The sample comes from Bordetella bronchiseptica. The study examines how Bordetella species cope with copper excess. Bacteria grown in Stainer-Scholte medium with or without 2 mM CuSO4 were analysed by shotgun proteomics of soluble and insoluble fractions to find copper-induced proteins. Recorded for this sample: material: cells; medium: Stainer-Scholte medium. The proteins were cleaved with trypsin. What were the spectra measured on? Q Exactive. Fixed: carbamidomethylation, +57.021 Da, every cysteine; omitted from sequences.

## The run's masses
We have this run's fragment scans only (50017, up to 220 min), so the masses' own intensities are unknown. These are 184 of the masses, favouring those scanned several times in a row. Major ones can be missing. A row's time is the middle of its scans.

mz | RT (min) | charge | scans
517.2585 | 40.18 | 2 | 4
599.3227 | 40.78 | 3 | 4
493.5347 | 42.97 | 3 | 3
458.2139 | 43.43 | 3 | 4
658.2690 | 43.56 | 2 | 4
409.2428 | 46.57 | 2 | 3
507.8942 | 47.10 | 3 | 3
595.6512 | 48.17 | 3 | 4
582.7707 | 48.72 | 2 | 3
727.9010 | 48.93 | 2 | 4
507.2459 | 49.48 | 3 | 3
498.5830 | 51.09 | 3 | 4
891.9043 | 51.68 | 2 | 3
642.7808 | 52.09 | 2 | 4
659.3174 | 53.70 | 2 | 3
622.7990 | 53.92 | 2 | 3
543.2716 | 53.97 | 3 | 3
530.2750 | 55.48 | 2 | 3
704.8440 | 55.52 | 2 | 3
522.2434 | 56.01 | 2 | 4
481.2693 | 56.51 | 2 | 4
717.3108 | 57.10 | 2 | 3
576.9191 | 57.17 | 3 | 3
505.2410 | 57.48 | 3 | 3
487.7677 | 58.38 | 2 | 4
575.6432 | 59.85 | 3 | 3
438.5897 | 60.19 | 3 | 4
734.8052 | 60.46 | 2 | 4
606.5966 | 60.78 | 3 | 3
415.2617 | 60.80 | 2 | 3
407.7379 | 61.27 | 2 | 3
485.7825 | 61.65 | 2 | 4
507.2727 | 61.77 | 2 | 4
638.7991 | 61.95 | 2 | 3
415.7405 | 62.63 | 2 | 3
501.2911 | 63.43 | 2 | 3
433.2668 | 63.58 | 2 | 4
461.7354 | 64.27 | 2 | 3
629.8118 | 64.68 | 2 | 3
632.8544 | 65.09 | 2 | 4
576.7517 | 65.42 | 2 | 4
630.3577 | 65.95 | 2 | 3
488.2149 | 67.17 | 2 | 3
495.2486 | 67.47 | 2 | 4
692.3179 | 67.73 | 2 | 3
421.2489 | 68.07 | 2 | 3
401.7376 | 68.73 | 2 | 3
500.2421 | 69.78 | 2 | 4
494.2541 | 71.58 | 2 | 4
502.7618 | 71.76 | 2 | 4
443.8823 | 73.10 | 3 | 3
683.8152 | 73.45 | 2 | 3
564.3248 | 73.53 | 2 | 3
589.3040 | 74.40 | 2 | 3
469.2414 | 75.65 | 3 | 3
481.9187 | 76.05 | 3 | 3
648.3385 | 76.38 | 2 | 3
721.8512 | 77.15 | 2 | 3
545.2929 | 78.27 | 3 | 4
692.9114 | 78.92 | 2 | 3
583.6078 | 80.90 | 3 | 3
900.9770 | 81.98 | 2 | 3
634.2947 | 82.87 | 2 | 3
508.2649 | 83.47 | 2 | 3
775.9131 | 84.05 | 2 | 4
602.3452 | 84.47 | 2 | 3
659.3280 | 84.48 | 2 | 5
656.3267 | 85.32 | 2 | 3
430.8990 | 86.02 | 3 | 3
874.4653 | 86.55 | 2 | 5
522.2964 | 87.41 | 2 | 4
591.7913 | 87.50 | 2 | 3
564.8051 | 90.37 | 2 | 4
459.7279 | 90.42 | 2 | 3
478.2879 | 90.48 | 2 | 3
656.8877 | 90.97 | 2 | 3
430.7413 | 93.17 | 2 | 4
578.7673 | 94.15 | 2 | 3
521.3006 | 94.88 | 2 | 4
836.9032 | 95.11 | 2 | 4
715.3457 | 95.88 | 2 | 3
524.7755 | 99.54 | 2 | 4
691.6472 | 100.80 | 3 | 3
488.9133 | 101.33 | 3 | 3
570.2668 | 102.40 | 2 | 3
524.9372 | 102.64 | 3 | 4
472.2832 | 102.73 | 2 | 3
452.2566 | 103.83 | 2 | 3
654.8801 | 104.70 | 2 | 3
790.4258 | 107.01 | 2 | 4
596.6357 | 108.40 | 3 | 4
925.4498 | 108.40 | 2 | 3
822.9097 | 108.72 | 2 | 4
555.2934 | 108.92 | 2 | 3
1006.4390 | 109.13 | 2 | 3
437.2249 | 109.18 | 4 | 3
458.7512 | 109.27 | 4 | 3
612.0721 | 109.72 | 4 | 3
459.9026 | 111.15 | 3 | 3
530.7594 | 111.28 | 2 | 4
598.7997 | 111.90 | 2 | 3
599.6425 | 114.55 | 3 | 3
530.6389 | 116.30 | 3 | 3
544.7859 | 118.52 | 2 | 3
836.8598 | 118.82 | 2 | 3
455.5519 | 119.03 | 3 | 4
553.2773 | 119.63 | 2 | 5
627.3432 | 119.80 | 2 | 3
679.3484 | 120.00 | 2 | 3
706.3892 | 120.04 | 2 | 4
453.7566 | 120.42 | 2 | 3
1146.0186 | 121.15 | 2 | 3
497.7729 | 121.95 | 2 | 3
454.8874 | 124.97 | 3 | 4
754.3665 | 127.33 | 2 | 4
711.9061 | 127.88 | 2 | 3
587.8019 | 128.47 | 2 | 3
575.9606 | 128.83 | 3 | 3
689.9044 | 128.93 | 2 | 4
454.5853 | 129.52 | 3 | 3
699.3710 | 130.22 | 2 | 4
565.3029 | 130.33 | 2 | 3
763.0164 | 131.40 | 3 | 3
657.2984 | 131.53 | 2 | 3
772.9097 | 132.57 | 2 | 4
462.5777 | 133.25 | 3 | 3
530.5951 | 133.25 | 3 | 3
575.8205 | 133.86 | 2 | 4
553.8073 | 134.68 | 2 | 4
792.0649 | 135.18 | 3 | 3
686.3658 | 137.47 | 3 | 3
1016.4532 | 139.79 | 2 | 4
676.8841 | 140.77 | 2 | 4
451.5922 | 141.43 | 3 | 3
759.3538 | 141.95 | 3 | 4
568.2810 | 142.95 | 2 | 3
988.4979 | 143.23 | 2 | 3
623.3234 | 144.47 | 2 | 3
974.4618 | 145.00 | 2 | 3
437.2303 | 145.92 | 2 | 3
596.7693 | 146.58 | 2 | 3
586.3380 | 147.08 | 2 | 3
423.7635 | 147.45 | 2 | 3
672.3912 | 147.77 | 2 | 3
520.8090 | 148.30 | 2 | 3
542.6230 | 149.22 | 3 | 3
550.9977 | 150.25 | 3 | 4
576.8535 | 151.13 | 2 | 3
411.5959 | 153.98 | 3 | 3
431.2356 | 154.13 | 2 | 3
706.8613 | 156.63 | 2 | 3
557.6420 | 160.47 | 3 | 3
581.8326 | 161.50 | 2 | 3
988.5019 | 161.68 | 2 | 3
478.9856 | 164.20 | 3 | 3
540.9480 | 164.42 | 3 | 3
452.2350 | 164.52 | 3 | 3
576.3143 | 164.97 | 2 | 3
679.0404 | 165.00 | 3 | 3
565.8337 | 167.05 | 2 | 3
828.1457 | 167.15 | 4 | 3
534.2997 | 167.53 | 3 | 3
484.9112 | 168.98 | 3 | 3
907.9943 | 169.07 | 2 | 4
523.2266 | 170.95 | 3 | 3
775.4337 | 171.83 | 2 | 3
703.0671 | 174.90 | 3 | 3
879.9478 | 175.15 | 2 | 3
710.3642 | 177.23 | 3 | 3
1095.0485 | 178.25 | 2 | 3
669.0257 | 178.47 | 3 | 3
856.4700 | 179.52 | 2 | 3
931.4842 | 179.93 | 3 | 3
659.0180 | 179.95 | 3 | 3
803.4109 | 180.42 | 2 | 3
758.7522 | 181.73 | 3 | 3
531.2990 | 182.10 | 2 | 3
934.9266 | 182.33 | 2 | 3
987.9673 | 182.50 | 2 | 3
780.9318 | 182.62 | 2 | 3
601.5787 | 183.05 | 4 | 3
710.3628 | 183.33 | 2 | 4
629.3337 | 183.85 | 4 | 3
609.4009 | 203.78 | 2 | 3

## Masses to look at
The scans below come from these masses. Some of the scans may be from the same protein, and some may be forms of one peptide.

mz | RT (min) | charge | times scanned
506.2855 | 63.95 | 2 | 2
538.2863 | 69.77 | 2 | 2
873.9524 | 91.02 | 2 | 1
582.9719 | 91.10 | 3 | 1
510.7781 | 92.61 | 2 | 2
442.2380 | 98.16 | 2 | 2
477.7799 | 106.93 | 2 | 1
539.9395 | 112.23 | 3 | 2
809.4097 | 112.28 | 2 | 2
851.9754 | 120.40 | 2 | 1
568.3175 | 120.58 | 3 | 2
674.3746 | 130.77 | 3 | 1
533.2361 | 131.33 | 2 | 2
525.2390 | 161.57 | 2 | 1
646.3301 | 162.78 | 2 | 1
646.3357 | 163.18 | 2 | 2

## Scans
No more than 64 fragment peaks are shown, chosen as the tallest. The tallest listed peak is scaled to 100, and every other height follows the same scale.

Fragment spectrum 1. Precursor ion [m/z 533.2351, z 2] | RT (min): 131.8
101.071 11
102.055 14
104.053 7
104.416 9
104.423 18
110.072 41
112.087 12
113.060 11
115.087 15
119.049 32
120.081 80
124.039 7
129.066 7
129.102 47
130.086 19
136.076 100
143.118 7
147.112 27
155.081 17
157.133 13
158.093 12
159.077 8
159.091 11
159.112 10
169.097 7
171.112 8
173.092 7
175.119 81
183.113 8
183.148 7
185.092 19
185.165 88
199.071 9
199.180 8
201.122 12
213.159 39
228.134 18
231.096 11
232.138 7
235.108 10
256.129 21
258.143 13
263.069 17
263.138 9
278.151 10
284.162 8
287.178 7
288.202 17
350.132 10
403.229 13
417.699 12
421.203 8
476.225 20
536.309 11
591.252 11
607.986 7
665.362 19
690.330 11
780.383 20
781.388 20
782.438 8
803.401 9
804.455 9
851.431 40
Peak labels: y_1 +R at 175.119 | y_3 +WD at 476.225 | y_4 +D at 591.252 | y_6 +LV at 803.401 | b_2 +M[Oxidation]D at 263.069 | y_1-NH3 at 158.093 | b_2-CH4SO at 199.071 | Imm-M at 104.053 | Imm-R-NH3 at 112.087 | Imm-W at 159.091
Possible peptides:
#1 M[Oxidation]DLVDWDR - 90%
Probably mixed in: VLADYVIDR, 2+, precursor 532.29. Ions: b_2 at 213.159 | y_3 at 403.229 | y_5 at 665.362 | y_6 at 780.383 | y_7 at 851.431

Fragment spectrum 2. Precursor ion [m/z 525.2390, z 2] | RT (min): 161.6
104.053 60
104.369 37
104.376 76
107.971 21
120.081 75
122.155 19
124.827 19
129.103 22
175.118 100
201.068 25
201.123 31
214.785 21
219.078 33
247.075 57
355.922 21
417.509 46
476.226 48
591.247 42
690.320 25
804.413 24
Compared with scan 1, the neutral mass is about 15.99 Da lighter. The peaks in common include that scan's y_1, y_3 and y_4. Moved by the same mass: scan 1's b_2 to 247.075.
Peak labels: y_1 +R at 175.118 | y_3 +WD at 476.226 | y_4 +D at 591.247 | y_5 +V at 690.320 | b_2 +MD at 247.075 | a_2 at 219.078 | Imm-M at 104.053
Possible peptides:
#1 MDLVDWDR - 99%

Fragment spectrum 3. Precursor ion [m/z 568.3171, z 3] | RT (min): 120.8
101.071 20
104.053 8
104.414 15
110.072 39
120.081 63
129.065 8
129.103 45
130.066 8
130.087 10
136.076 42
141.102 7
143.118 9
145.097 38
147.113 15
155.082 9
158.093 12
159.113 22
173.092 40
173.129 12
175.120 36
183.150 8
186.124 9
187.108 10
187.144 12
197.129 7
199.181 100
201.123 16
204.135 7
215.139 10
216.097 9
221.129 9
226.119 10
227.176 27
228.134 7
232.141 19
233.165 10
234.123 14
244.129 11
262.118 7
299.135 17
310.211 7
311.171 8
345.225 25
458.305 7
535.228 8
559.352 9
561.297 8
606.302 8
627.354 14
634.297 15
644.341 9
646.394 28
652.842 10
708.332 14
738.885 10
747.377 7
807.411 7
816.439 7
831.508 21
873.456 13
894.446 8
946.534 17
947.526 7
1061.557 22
Peak labels: y_1 +R at 175.120 | y_2 +G at 232.141 | y_3 +I at 345.225 | y_4 +L at 458.305 | y_5 +T at 559.352 | y_6 +S at 646.394 | y_8 +GK at 831.508 | y_9 +D at 946.534 | y_10 +D at 1061.557 | y_13++ +GSV at 652.842 | y_15++ +TA at 738.885 | b_2 +LI at 227.176 | y_1-NH3 at 158.093 | y_13-NH3++ at 644.341 | b_3-H2O at 310.211 | a_2 at 199.181 | internal AGS at 216.097 | internal GSV-H2O at 226.119 | internal GSV at 244.129
Possible peptides:
#1 LITAGSVDDGKSTLIGR - 99%

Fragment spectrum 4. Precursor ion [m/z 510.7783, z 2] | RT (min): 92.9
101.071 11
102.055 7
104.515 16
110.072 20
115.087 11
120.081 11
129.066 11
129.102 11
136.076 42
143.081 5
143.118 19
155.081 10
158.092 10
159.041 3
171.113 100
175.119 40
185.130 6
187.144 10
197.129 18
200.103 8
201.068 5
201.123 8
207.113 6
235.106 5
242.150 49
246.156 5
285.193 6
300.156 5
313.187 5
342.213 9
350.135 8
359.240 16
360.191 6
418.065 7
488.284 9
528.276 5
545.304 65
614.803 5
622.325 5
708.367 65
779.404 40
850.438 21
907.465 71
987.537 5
Peak labels: y_1 +R at 175.119 | y_2 +A at 246.156 | y_3 +L at 359.240 | y_4 +E at 488.284 | y_5 +G at 545.304 | y_6 +Y at 708.367 | y_7 +A at 779.404 | y_8 +A at 850.438 | y_9 +G at 907.465 | b_2 +IG at 171.113 | b_3 +A at 242.150 | b_4 +A at 313.187 | y_1-NH3 at 158.092 | y_3-NH3 at 342.213 | y_5-NH3 at 528.276 | a_2 at 143.118 | a_4 at 285.193 | internal GA-CO at 101.071 | internal AA-CO at 115.087 | internal GA at 129.066 | internal AA at 143.081 | internal LA at 185.130 | internal GAA at 200.103 | internal AY-CO at 207.113 | internal AY at 235.106 | internal GEL at 300.156 | internal YGE at 350.135 | Imm-E at 102.055 | Imm-Y at 136.076
Possible peptides:
#1 IGAAYGELAR - 99%

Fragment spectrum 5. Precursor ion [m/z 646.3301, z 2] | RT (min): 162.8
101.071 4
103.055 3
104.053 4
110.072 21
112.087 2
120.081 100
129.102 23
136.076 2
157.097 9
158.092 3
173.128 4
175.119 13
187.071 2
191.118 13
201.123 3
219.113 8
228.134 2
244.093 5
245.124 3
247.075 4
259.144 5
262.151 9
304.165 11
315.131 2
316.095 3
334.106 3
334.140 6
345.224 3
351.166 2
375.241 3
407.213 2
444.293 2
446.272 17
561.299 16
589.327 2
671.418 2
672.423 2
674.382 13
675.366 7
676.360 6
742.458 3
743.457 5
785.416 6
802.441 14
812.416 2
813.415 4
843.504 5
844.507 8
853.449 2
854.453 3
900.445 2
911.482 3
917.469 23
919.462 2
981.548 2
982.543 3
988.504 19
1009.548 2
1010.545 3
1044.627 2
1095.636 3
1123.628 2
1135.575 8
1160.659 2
Peak labels: y_1 +R at 175.119 | y_2 +S at 262.151 | y_4 +AI at 446.272 | y_5 +D at 561.299 | y_6 +L at 674.382 | y_7 +Q at 802.441 | y_8 +D at 917.469 | y_9 +A at 988.504 | y_10 +F at 1135.575 | b_2 +GV at 157.097 | b_3 +F at 304.165 | y_1-NH3 at 158.092 | y_2-NH3 at 245.124 | y_7-NH3 at 785.416 | y_8-NH3 at 900.445 | a_2 at 129.102 | internal IS-CO at 173.128 | internal AD at 187.071 | internal FA-CO at 191.118 | internal IS at 201.123 | internal FA at 219.113 | internal DQ at 244.093 | internal ADQ at 315.131 | internal FAD at 334.140 | Imm-Q at 101.071 | Imm-R-NH3 at 112.087 | Imm-F at 120.081
Possible peptides:
#1 GVFADQLDAISR - 90%
Probably mixed in: GGISLRPGDGVIHSWLNR, 3+, precursor 645.35. Ions: b_3 at 228.134 | y_6 at 812.416 | b_9 at 853.449 | b_11 at 1009.548

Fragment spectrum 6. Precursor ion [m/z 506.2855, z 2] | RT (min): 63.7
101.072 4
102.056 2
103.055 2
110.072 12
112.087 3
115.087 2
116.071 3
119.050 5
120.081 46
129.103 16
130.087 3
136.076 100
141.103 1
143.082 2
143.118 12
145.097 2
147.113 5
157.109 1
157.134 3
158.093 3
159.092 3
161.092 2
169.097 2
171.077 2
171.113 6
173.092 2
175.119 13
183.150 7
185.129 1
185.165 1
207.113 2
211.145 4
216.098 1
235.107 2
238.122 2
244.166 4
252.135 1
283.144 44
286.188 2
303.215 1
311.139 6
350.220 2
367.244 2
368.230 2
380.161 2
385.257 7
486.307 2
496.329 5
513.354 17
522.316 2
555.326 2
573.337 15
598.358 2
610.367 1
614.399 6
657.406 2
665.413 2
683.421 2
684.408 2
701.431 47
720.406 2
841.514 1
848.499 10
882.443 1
Peak labels: y_1 +K at 147.113 | y_2 +R at 303.215 | y_4 +PL at 513.354 | y_5 +T at 614.399 | y_6 +S at 701.431 | y_7 +F at 848.499 | b_2 +YF at 311.139 | y_1-H2O at 129.103 | y_1-NH3 at 130.087 | y_2-NH3 at 286.188 | y_4-NH3 at 496.329 | y_6-H2O at 683.421 | y_6-NH3 at 684.408 | b_3-H2O at 380.161 | a_2 at 283.144 | internal PL-CO at 183.150 | internal FS-CO at 207.113 | internal PL at 211.145 | internal FS at 235.107 | internal PLR at 367.244 | Imm-R-NH3 at 112.087 | Imm-F at 120.081 | Imm-Y at 136.076
Possible peptides:
#1 YFSTPLRK - 99%

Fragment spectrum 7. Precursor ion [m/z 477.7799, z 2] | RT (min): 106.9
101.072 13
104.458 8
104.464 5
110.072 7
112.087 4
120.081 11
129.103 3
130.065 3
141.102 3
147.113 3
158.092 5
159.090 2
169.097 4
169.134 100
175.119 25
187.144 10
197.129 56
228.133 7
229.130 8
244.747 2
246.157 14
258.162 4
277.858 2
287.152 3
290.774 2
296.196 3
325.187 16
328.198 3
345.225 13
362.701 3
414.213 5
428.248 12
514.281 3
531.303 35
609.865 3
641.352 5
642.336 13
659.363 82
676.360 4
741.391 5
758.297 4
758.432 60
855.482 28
Peak labels: y_1 +R at 175.119 | y_2 +A at 246.157 | y_3 +V at 345.225 | y_4 +W at 531.303 | y_5 +Q at 659.363 | y_6 +V at 758.432 | y_7 +P at 855.482 | y_7++ at 428.248 | b_2 +VP at 197.129 | b_3 +V at 296.196 | y_1-NH3 at 158.092 | y_2-NH3 at 229.130 | y_3-NH3 at 328.198 | y_4-NH3 at 514.281 | y_5-NH3 at 642.336 | a_2 at 169.134 | internal VQ at 228.133 | internal PVQ at 325.187 | internal VQW at 414.213 | Imm-Q at 101.072 | Imm-R-NH3 at 112.087 | Imm-W at 159.090
Possible peptides:
#1 VPVQWVAR - 99%

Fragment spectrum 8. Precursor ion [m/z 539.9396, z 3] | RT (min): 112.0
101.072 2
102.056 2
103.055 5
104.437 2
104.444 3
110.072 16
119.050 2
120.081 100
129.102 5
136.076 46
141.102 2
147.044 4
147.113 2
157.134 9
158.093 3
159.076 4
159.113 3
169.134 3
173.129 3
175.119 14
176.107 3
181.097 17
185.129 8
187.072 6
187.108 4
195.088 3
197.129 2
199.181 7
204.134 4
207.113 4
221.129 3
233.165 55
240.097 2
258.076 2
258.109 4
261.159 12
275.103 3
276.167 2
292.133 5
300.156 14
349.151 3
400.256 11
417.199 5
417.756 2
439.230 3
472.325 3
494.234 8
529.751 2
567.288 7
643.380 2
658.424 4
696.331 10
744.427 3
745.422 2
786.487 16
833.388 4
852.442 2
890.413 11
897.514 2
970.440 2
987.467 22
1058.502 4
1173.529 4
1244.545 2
Peak labels: y_1 +R at 175.119 | y_2 +T at 276.167 | y_3 +Y at 439.230 | y_4 +Q at 567.288 | y_5 +E at 696.331 | y_6 +H at 833.388 | y_6++ at 417.199 | y_7 +G at 890.413 | y_8 +P at 987.467 | y_8++ at 494.234 | y_9 +A at 1058.502 | y_9++ at 529.751 | y_10 +D at 1173.529 | b_2 +FI at 261.159 | y_1-NH3 at 158.093 | y_8-NH3 at 970.440 | a_2 at 233.165 | internal IA-CO at 157.134 | internal AD-CO at 159.076 | internal IA at 185.129 | internal AD at 187.072 | internal GH at 195.088 | internal EQ-H2O at 240.097 | internal EQ at 258.109 | internal IAD at 300.156 | Imm-Q at 101.072 | Imm-E at 102.056 | Imm-H at 110.072 | Imm-F at 120.081 | Imm-Y at 136.076
Possible peptides:
#1 FIIADAPGHEQYTR - 99%
Probably mixed in: YQGASVLLAR, 2+, precursor 539.31. Ions: b_3 at 349.151 | y_4 at 472.325 | y_6 at 658.424 | y_8 at 786.487

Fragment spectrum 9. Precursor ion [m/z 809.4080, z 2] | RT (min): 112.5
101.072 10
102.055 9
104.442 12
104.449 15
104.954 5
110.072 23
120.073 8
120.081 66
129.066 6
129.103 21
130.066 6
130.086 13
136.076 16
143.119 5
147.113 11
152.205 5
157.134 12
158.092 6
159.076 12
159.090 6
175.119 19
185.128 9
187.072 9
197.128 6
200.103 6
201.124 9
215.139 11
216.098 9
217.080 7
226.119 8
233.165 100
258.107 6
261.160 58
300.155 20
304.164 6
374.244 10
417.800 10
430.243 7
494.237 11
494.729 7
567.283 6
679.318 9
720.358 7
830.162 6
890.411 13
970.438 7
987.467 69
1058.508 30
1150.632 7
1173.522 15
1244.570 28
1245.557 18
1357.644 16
The same neutral mass as scan 8, in a different charge state. Recurring here: that scan's b_2, y_1, y_4, y_7, y_8, y_8++, y_9 and y_10.
Peak labels: y_1 +R at 175.119 | y_4 +QYT at 567.283 | y_7 +GHE at 890.411 | y_8 +P at 987.467 | y_8++ at 494.237 | y_9 +A at 1058.508 | y_10 +D at 1173.522 | y_11 +A at 1244.570 | y_12 +I at 1357.644 | y_12++ at 679.318 | b_2 +FI at 261.160 | b_3 +I at 374.244 | y_1-NH3 at 158.092 | y_8-NH3 at 970.438 | a_2 at 233.165 | internal IA-CO at 157.134 | internal AD-CO at 159.076 | internal IA at 185.128 | internal AD at 187.072 | internal APG at 226.119 | internal EQ at 258.107 | internal IAD at 300.155 | Imm-Q at 101.072 | Imm-E at 102.055 | Imm-H at 110.072 | Imm-F at 120.081 | Imm-Y at 136.076
Possible peptides:
#1 FIIADAPGHEQYTR - 99%

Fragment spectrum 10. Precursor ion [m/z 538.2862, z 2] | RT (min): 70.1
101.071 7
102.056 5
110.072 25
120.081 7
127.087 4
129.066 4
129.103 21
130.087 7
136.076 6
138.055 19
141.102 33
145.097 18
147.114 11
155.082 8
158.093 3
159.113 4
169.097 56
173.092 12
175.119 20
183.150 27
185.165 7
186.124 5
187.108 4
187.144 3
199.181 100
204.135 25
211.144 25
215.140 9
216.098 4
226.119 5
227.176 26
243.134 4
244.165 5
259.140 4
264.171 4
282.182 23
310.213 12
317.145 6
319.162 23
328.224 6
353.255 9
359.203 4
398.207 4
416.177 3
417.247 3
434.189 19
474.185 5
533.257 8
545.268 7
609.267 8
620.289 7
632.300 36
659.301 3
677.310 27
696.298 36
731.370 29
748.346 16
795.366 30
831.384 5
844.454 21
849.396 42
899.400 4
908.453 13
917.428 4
Against scan 3, the neutral mass is about 627.37 Da lighter. The peaks in common include that scan's b_2. Shifted by that mass: scan 3's y_8 to 204.135 (y_2 here), y_9 to 319.162 (y_3 here), y_10 to 434.189 (y_4 here).
Peak labels: y_1 +K at 147.114 | y_2 +G at 204.135 | y_3 +D at 319.162 | y_4 +D at 434.189 | y_5 +V at 533.257 | y_6 +S at 620.289 | y_7 +G at 677.310 | y_8 +A at 748.346 | y_9 +T at 849.396 | b_2 +LI at 227.176 | b_3 +T at 328.224 | y_1-H2O at 129.103 | y_1-NH3 at 130.087 | y_2-H2O at 186.124 | y_2-NH3 at 187.108 | y_4-H2O at 416.177 | y_7-H2O at 659.301 | y_9-H2O at 831.384 | b_3-H2O at 310.213 | a_2 at 199.181 | internal AGS at 216.098 | internal TAGS at 317.145
Possible peptides:
#1 LITAGSVDDGK - 99%
Probably mixed in: APLVSGEM[Oxidation]TR, 2+, precursor 538.77. Ions: b_2 at 169.097 | y_1 at 175.119 | b_3 at 282.182 | y_5 at 609.267 | y_6 at 696.298 | y_7 at 795.366 | y_8 at 908.453

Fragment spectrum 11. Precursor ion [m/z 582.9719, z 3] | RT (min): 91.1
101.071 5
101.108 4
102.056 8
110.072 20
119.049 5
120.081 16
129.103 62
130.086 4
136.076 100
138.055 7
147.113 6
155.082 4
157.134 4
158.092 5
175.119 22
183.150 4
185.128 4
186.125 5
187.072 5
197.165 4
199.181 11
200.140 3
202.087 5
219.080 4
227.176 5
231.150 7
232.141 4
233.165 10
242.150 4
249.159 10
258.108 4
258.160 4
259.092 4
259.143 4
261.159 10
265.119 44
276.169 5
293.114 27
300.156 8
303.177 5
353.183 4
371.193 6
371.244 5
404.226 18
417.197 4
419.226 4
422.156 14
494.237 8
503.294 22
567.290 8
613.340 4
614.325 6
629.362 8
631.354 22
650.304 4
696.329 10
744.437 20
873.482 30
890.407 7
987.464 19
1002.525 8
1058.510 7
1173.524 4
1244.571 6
Peak labels: y_1 +R at 175.119 | y_4 +QYT at 567.290 | y_5 +E at 696.329 | y_6++ +H at 417.197 | y_7 +G at 890.407 | y_8 +P at 987.464 | y_8++ at 494.237 | y_9 +A at 1058.510 | y_10 +D at 1173.524 | y_11 +A at 1244.571 | b_2 +KF at 276.169 | y_1-NH3 at 158.092 | b_2-H2O at 258.160 | b_2-NH3 at 259.143 | b_3-H2O at 371.244 | b_3-H2O++ at 186.125 | a_1 at 101.108 | internal ADA at 258.108 | internal IAD at 300.156 | internal IADA at 371.193 | Imm-Q at 101.071 | Imm-E at 102.056 | Imm-H at 110.072 | Imm-F at 120.081 | Imm-Y at 136.076
Possible peptides:
#1 KFIIADAPGHEQYTR picked at isotope +1 - 98%

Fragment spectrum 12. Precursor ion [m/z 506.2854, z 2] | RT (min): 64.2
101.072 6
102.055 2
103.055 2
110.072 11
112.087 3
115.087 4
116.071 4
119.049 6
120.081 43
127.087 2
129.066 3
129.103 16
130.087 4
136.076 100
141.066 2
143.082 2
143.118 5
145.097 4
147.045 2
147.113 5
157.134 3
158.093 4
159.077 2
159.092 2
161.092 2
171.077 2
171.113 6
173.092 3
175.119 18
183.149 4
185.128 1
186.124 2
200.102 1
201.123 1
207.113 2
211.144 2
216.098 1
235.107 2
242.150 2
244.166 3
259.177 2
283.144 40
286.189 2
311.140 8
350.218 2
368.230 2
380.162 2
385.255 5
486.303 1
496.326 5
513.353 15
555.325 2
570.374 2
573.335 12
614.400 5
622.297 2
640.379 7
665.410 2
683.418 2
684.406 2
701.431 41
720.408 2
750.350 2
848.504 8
The same precursor as scan 6. The peaks in common include that scan's b_2, y_1, y_4, y_5, y_6 and y_7.
Peak labels: y_1 +K at 147.113 | y_4 +PLR at 513.353 | y_5 +T at 614.400 | y_6 +S at 701.431 | y_7 +F at 848.504 | b_2 +YF at 311.140 | y_1-H2O at 129.103 | y_1-NH3 at 130.087 | y_2-NH3 at 286.189 | y_4-NH3 at 496.326 | y_6-H2O at 683.418 | y_6-NH3 at 684.406 | b_3-H2O at 380.162 | a_2 at 283.144 | internal PL-CO at 183.149 | internal FS-CO at 207.113 | internal PL at 211.144 | internal FS at 235.107 | Imm-R-NH3 at 112.087 | Imm-F at 120.081 | Imm-Y at 136.076
Possible peptides:
#1 YFSTPLRK - 99%

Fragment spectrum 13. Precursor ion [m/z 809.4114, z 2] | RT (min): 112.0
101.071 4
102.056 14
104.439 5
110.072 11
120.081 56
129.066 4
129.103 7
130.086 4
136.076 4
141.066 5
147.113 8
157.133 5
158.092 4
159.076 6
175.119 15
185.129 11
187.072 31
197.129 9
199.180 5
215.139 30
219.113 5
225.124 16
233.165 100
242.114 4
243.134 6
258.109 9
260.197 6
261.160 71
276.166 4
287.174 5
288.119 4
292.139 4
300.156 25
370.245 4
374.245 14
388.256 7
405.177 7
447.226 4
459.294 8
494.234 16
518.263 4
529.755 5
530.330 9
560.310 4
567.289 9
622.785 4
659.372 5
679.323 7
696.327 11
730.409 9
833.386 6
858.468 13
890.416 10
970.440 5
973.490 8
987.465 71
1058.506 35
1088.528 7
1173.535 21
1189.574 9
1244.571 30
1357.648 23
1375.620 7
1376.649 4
The same precursor as scan 9. Recurring here: scan 9's y_7, y_8, y_8++, y_9, y_10, y_11, y_12 and y_12++.
Peak labels: y_1 +R at 175.119 | y_2 +T at 276.166 | y_4 +QY at 567.289 | y_5 +E at 696.327 | y_6 +H at 833.386 | y_7 +G at 890.416 | y_8 +P at 987.465 | y_8++ at 494.234 | y_9 +A at 1058.506 | y_9++ at 529.755 | y_10 +D at 1173.535 | y_11 +A at 1244.571 | y_11++ at 622.785 | y_12 +I at 1357.648 | y_12++ at 679.323 | b_2 +FI at 261.160 | b_3 +I at 374.245 | b_5 +AD at 560.310 | y_1-NH3 at 158.092 | y_8-NH3 at 970.440 | a_2 at 233.165 | internal IA-CO at 157.133 | internal AD-CO at 159.076 | internal IA at 185.129 | internal AD at 187.072 | internal EQ at 258.109 | internal PGH at 292.139 | internal IAD at 300.156 | Imm-Q at 101.071 | Imm-E at 102.056 | Imm-H at 110.072 | Imm-F at 120.081 | Imm-Y at 136.076
Possible peptides:
#1 FIIADAPGHEQYTR - 90%

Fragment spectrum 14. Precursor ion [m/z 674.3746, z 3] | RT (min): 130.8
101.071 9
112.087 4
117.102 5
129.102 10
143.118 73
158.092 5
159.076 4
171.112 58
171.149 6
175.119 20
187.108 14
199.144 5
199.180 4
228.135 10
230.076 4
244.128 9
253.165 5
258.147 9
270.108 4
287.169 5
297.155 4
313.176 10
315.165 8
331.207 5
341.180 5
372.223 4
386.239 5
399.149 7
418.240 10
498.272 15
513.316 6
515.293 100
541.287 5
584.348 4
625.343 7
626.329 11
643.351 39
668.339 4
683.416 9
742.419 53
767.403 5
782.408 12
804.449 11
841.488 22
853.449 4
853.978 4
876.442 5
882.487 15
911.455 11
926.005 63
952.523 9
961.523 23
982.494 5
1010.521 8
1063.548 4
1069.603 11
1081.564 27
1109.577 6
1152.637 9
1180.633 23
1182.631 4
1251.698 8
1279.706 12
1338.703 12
Peak labels: y_1 +R at 175.119 | y_3 +GV at 331.207 | y_4 +S at 418.240 | y_5 +P at 515.293 | y_6 +Q at 643.351 | y_7 +V at 742.419 | y_8 +V at 841.488 | y_10 +EV at 1069.603 | y_13 +PGD at 1338.703 | y_15++ +LR at 804.449 | y_16++ +V at 853.978 | y_17++ +G at 882.487 | y_18++ +S at 926.005 | y_19++ +A at 961.523 | b_2 +VA at 171.112 | b_3 +S at 258.147 | b_4 +G at 315.165 | b_7 +VLR at 683.416 | b_10 +PGD at 952.523 | b_11 +E at 1081.564 | b_11++ at 541.287 | b_12 +V at 1180.633 | b_13 +V at 1279.706 | y_1-NH3 at 158.092 | y_5-NH3 at 498.272 | y_6-H2O at 625.343 | y_6-NH3 at 626.329 | y_6-H2O++ at 313.176 | b_4-H2O at 297.155 | b_11-H2O at 1063.548 | a_2 at 143.118 | a_4 at 287.169 | a_12 at 1152.637 | a_13 at 1251.698 | internal AS at 159.076 | internal VV-CO at 171.149 | internal VV at 199.144 | internal VQ at 228.135 | internal SGV at 244.128 | internal PGD at 270.108 | internal PSGV at 341.180 | internal PGDE at 399.149 | Imm-Q at 101.071 | Imm-R-NH3 at 112.087
Possible peptides:
#1 VASGVLRPGDEVVVQPSGVR - 99%

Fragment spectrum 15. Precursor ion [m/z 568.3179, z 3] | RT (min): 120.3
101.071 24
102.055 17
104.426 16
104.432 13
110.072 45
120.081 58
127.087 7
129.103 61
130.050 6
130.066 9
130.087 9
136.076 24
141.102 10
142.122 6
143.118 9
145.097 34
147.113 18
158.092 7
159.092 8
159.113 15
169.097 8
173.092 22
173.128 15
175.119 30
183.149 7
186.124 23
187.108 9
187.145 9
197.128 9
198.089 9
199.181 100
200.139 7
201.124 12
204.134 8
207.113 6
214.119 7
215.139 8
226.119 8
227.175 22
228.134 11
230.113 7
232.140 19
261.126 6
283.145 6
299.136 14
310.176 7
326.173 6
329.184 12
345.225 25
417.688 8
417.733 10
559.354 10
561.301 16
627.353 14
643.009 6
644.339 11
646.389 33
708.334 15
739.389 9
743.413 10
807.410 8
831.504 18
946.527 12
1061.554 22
Same precursor as scan 3. Recurring here: that scan's y_1, y_2, y_3, y_5, y_6, y_8, y_9 and y_10.
Peak labels: y_1 +R at 175.119 | y_2 +G at 232.140 | y_3 +I at 345.225 | y_5 +TL at 559.354 | y_6 +S at 646.389 | y_8 +GK at 831.504 | y_9 +D at 946.527 | y_10 +D at 1061.554 | b_2 +LI at 227.175 | y_1-NH3 at 158.092 | y_13-NH3++ at 644.339 | b_8-H2O at 739.389 | a_2 at 199.181 | internal TAG at 230.113
Possible peptides:
#1 LITAGSVDDGKSTLIGR - 99%

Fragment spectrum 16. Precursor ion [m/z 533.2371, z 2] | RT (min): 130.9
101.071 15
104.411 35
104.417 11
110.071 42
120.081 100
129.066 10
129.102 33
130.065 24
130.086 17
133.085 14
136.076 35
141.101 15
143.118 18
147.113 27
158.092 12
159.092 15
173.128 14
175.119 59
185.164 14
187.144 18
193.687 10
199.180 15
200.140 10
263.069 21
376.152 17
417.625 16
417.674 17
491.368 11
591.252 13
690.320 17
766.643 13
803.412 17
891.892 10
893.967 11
Same precursor as scan 1. Recurring here: scan 1's b_2, y_1 and y_4.
Peak labels: y_1 +R at 175.119 | y_4 +DWD at 591.252 | y_5 +V at 690.320 | b_2 +M[Oxidation]D at 263.069 | b_3 +L at 376.152 | y_1-NH3 at 158.092 | Imm-W at 159.092
Possible peptides:
#1 M[Oxidation]DLVDWDR - 99%

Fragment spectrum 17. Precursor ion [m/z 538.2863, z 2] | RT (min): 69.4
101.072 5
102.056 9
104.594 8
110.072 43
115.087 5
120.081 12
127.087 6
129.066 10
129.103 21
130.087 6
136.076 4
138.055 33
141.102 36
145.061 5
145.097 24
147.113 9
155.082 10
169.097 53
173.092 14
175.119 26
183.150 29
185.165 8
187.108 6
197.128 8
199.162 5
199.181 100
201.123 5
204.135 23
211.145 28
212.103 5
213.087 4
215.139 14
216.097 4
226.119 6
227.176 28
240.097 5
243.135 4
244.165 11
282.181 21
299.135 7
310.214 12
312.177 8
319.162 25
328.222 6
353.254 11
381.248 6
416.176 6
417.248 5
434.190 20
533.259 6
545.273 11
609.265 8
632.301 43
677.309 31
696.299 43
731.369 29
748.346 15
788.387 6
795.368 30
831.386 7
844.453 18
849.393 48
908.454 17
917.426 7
The same precursor as scan 10. Shared peaks include scan 10's y_1, y_2, y_3, y_4, y_5, y_7, y_8 and y_9.
Peak labels: y_1 +K at 147.113 | y_2 +G at 204.135 | y_3 +D at 319.162 | y_4 +D at 434.190 | y_5 +V at 533.259 | y_7 +GS at 677.309 | y_8 +A at 748.346 | y_9 +T at 849.393 | b_2 +LI at 227.176 | b_3 +T at 328.222 | y_1-H2O at 129.103 | y_1-NH3 at 130.087 | y_2-NH3 at 187.108 | y_4-H2O at 416.176 | y_9-H2O at 831.386 | b_3-H2O at 310.214 | b_4-H2O at 381.248 | a_2 at 199.181 | internal AGS at 216.097
Possible peptides:
#1 LITAGSVDDGK - 99%
Probably mixed in: APLVSGEM[Oxidation]TR, 2+, precursor 538.77. Ions: b_2 at 169.097 | y_1 at 175.119 | b_3 at 282.181 | y_5 at 609.265 | y_6 at 696.299 | y_7 at 795.368 | y_8 at 908.454

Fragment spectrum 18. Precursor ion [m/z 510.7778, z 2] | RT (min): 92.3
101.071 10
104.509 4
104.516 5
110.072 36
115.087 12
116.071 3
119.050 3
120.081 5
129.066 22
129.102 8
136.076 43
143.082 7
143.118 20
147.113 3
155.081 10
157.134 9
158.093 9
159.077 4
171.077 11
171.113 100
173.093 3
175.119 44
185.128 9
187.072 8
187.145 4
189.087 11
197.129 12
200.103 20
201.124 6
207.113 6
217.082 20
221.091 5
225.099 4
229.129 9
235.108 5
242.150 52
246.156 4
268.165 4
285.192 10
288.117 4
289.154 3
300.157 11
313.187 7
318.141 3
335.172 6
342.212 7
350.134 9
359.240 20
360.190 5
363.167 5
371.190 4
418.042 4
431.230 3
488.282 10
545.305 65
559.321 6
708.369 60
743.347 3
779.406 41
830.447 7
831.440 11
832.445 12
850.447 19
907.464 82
Same precursor as scan 4. Recurring here: scan 4's y_2, y_3, y_4, y_5, y_6, y_7, y_8 and y_9.
Peak labels: y_1 +R at 175.119 | y_2 +A at 246.156 | y_3 +L at 359.240 | y_4 +E at 488.282 | y_5 +G at 545.305 | y_6 +Y at 708.369 | y_7 +A at 779.406 | y_8 +A at 850.447 | y_9 +G at 907.464 | b_2 +IG at 171.113 | b_3 +A at 242.150 | b_4 +A at 313.187 | y_1-NH3 at 158.093 | y_2-NH3 at 229.129 | y_3-NH3 at 342.212 | a_2 at 143.118 | a_4 at 285.192 | internal GA-CO at 101.071 | internal AA-CO at 115.087 | internal GA at 129.066 | internal AA at 143.082 | internal LA-CO at 157.134 | internal GE-CO at 159.077 | internal LA at 185.128 | internal GE at 187.072 | internal GAA at 200.103 | internal AY-CO at 207.113 | internal YG at 221.091 | internal AY at 235.108 | internal GEL at 300.157 | internal YGE at 350.134 | internal GAAY at 363.167 | internal GELA at 371.190 | Imm-Y at 136.076
Possible peptides:
#1 IGAAYGELAR - 99%

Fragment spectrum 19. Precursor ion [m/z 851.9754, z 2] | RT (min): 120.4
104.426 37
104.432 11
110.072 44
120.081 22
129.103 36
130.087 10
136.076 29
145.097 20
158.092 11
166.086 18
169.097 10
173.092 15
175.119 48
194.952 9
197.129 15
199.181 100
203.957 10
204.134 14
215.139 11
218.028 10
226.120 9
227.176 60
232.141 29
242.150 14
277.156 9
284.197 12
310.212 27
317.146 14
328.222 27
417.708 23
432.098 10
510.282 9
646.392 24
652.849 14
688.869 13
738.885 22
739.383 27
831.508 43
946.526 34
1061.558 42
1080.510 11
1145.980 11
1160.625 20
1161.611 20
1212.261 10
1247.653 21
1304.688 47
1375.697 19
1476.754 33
Same neutral mass as scan 15, at another charge and at about the same time. Shared peaks include scan 15's b_2, y_1, y_2, y_6, y_8, y_9 and y_10.
Peak labels: y_1 +R at 175.119 | y_2 +G at 232.141 | y_6 at 646.392 | y_8 +GK at 831.508 | y_9 +D at 946.526 | y_10 +D at 1061.558 | y_11 +V at 1160.625 | y_12 +S at 1247.653 | y_13 +G at 1304.688 | y_13++ at 652.849 | y_14 +A at 1375.697 | y_15 +T at 1476.754 | y_15++ at 738.885 | b_2 +LI at 227.176 | b_3 +T at 328.222 | y_1-NH3 at 158.092 | b_3-H2O at 310.212 | a_2 at 199.181 | internal TA-CO at 145.097 | internal TA at 173.092 | internal IT-H2O at 197.129 | internal IT at 215.139 | internal LIG at 284.197 | internal TAGS at 317.146 | y_15++ isotope at 739.383
Possible peptides:
#1 LITAGSVDDGKSTLIGR - 90%

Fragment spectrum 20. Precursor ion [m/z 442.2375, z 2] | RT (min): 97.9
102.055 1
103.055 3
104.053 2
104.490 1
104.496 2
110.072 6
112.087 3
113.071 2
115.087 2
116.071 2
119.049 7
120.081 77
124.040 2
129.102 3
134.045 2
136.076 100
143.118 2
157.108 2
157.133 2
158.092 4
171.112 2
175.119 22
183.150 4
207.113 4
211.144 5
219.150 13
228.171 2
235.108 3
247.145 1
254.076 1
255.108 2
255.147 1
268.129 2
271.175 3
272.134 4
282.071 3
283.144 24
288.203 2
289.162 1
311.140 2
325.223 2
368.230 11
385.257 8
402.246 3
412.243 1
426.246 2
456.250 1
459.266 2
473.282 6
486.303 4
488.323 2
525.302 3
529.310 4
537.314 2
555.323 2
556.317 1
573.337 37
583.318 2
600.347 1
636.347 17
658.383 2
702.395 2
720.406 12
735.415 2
Against scan 12, this peptide measures about 128.10 Da lighter. Shared peaks include scan 12's b_2. Moved by the same mass: scan 12's y_4 to 385.257 (y_3 here), y_5 to 486.303 (y_4 here), y_6 to 573.337 (y_5 here), y_7 to 720.406 (y_6 here).
Peak labels: y_1 +R at 175.119 | y_2 +L at 288.203 | y_3 +P at 385.257 | y_4 +T at 486.303 | y_5 +S at 573.337 | y_6 +F at 720.406 | b_2 +YF at 311.140 | y_1-H2O at 157.108 | y_1-NH3 at 158.092 | y_2-NH3 at 271.175 | y_3-NH3 at 368.230 | y_5-H2O at 555.323 | y_6-H2O at 702.395 | a_2 at 283.144 | internal PL-CO at 183.150 | internal FS-CO at 207.113 | internal PL at 211.144 | internal FS at 235.108 | Imm-R-NH3 at 112.087 | Imm-F at 120.081 | Imm-Y at 136.076
Possible peptides:
#1 YFSTPLR - 99%

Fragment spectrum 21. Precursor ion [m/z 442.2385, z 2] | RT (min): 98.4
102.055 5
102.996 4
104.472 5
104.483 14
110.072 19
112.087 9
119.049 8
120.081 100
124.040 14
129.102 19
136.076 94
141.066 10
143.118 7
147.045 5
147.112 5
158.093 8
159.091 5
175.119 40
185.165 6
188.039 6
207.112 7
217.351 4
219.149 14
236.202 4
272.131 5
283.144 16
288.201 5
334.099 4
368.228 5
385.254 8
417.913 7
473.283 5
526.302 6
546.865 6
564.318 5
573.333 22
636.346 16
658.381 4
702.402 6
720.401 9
The same precursor as scan 20. Recurring here: that scan's y_1, y_2, y_3, y_5 and y_6.
Peak labels: y_1 +R at 175.119 | y_2 +L at 288.201 | y_3 +P at 385.254 | y_5 +ST at 573.333 | y_6 +F at 720.401 | y_1-NH3 at 158.093 | y_3-NH3 at 368.228 | a_2 at 283.144 | Imm-R-NH3 at 112.087 | Imm-F at 120.081 | Imm-Y at 136.076
Possible peptides:
#1 YFSTPLR - 98%

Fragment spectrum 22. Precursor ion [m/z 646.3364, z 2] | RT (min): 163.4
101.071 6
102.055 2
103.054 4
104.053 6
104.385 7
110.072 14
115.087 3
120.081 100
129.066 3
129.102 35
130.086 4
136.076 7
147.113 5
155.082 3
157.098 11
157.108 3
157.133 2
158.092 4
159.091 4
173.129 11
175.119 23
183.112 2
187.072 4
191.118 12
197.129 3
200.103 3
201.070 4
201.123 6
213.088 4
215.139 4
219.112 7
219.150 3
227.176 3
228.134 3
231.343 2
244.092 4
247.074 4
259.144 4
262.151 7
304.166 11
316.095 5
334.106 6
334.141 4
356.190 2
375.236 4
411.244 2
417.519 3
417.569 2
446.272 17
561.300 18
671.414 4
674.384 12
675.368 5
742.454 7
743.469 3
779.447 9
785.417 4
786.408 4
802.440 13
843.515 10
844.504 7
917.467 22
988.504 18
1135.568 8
The same precursor as scan 5. Recurring here: scan 5's y_2, y_4, y_5, y_6, y_7, y_8, y_9 and y_10.
Peak labels: y_1 +R at 175.119 | y_2 +S at 262.151 | y_3 +I at 375.236 | y_4 +A at 446.272 | y_5 +D at 561.300 | y_6 +L at 674.384 | y_7 +Q at 802.440 | y_8 +D at 917.467 | y_9 +A at 988.504 | y_10 +F at 1135.568 | b_2 +GV at 157.098 | b_3 +F at 304.166 | y_1-H2O at 157.108 | y_1-NH3 at 158.092 | y_7-NH3 at 785.417 | a_2 at 129.102 | internal IS-CO at 173.129 | internal IS-H2O at 183.112 | internal AD at 187.072 | internal FA-CO at 191.118 | internal IS at 201.123 | internal FA at 219.112 | internal DQ at 244.092 | internal FAD at 334.141 | Imm-Q at 101.071 | Imm-F at 120.081
Possible peptides:
#1 GVFADQLDAISR - 99%

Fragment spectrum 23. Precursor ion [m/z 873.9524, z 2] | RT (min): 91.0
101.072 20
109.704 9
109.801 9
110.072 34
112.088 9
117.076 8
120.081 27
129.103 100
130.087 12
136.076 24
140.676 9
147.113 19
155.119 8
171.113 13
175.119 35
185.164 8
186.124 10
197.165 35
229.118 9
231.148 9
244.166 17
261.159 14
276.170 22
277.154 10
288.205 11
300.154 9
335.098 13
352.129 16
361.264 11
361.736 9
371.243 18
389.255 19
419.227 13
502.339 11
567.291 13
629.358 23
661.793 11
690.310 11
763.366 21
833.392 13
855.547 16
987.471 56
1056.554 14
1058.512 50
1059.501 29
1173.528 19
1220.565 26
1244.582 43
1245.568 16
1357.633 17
Peak labels: y_1 +R at 175.119 | y_4 +QYT at 567.291 | y_6 +HE at 833.392 | y_8 +PG at 987.471 | y_9 +A at 1058.512 | y_10 +D at 1173.528 | y_11 +A at 1244.582 | y_12 +I at 1357.633 | b_2 +KF at 276.170 | b_3 +I at 389.255 | b_4 +I at 502.339 | b_3-H2O at 371.243 | a_3 at 361.264 | internal FI at 261.159 | internal IAD at 300.154 | Imm-Q at 101.072 | Imm-H at 110.072 | Imm-R-NH3 at 112.088 | Imm-F at 120.081 | Imm-Y at 136.076
Possible peptides:
#1 KFIIADAPGHEQYTR picked at isotope +1 - 99%

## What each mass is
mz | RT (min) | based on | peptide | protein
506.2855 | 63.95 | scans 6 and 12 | YFSTPLRK | cysN
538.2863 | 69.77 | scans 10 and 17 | LITAGSVDDGK | cysN
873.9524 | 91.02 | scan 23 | KFIIADAPGHEQYTR picked at isotope +1 | cysN
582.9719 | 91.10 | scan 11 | KFIIADAPGHEQYTR picked at isotope +1 | cysN
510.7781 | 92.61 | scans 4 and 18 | IGAAYGELAR | cysN
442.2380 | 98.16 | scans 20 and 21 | YFSTPLR | cysN
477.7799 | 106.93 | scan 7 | VPVQWVAR | cysN
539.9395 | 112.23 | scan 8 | FIIADAPGHEQYTR | cysN
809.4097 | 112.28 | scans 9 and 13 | FIIADAPGHEQYTR | cysN
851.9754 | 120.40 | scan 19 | LITAGSVDDGKSTLIGR | cysN
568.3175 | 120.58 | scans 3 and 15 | LITAGSVDDGKSTLIGR | cysN
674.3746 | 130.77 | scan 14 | VASGVLRPGDEVVVQPSGVR | cysN
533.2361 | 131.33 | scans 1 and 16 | M[Oxidation]DLVDWDR | cysN
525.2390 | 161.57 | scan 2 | MDLVDWDR | cysN
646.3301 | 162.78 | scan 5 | GVFADQLDAISR | cysN
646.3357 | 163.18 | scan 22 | GVFADQLDAISR | cysN

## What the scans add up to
- Scans 1, 2, 3, 4, 5, 6, 7, 8, 9, 10, 11, 12, 13, 14, 15, 16, 17, 18, 19, 20, 21, 22 and 23: 11 peptides of sulfate adenylyltransferase (cysN, A0ABR4R9N5). These scans cover residues 19-35, 42-53, 89-110, 162-169, 175-184, 239-246 and 262-281 of its 432 residues.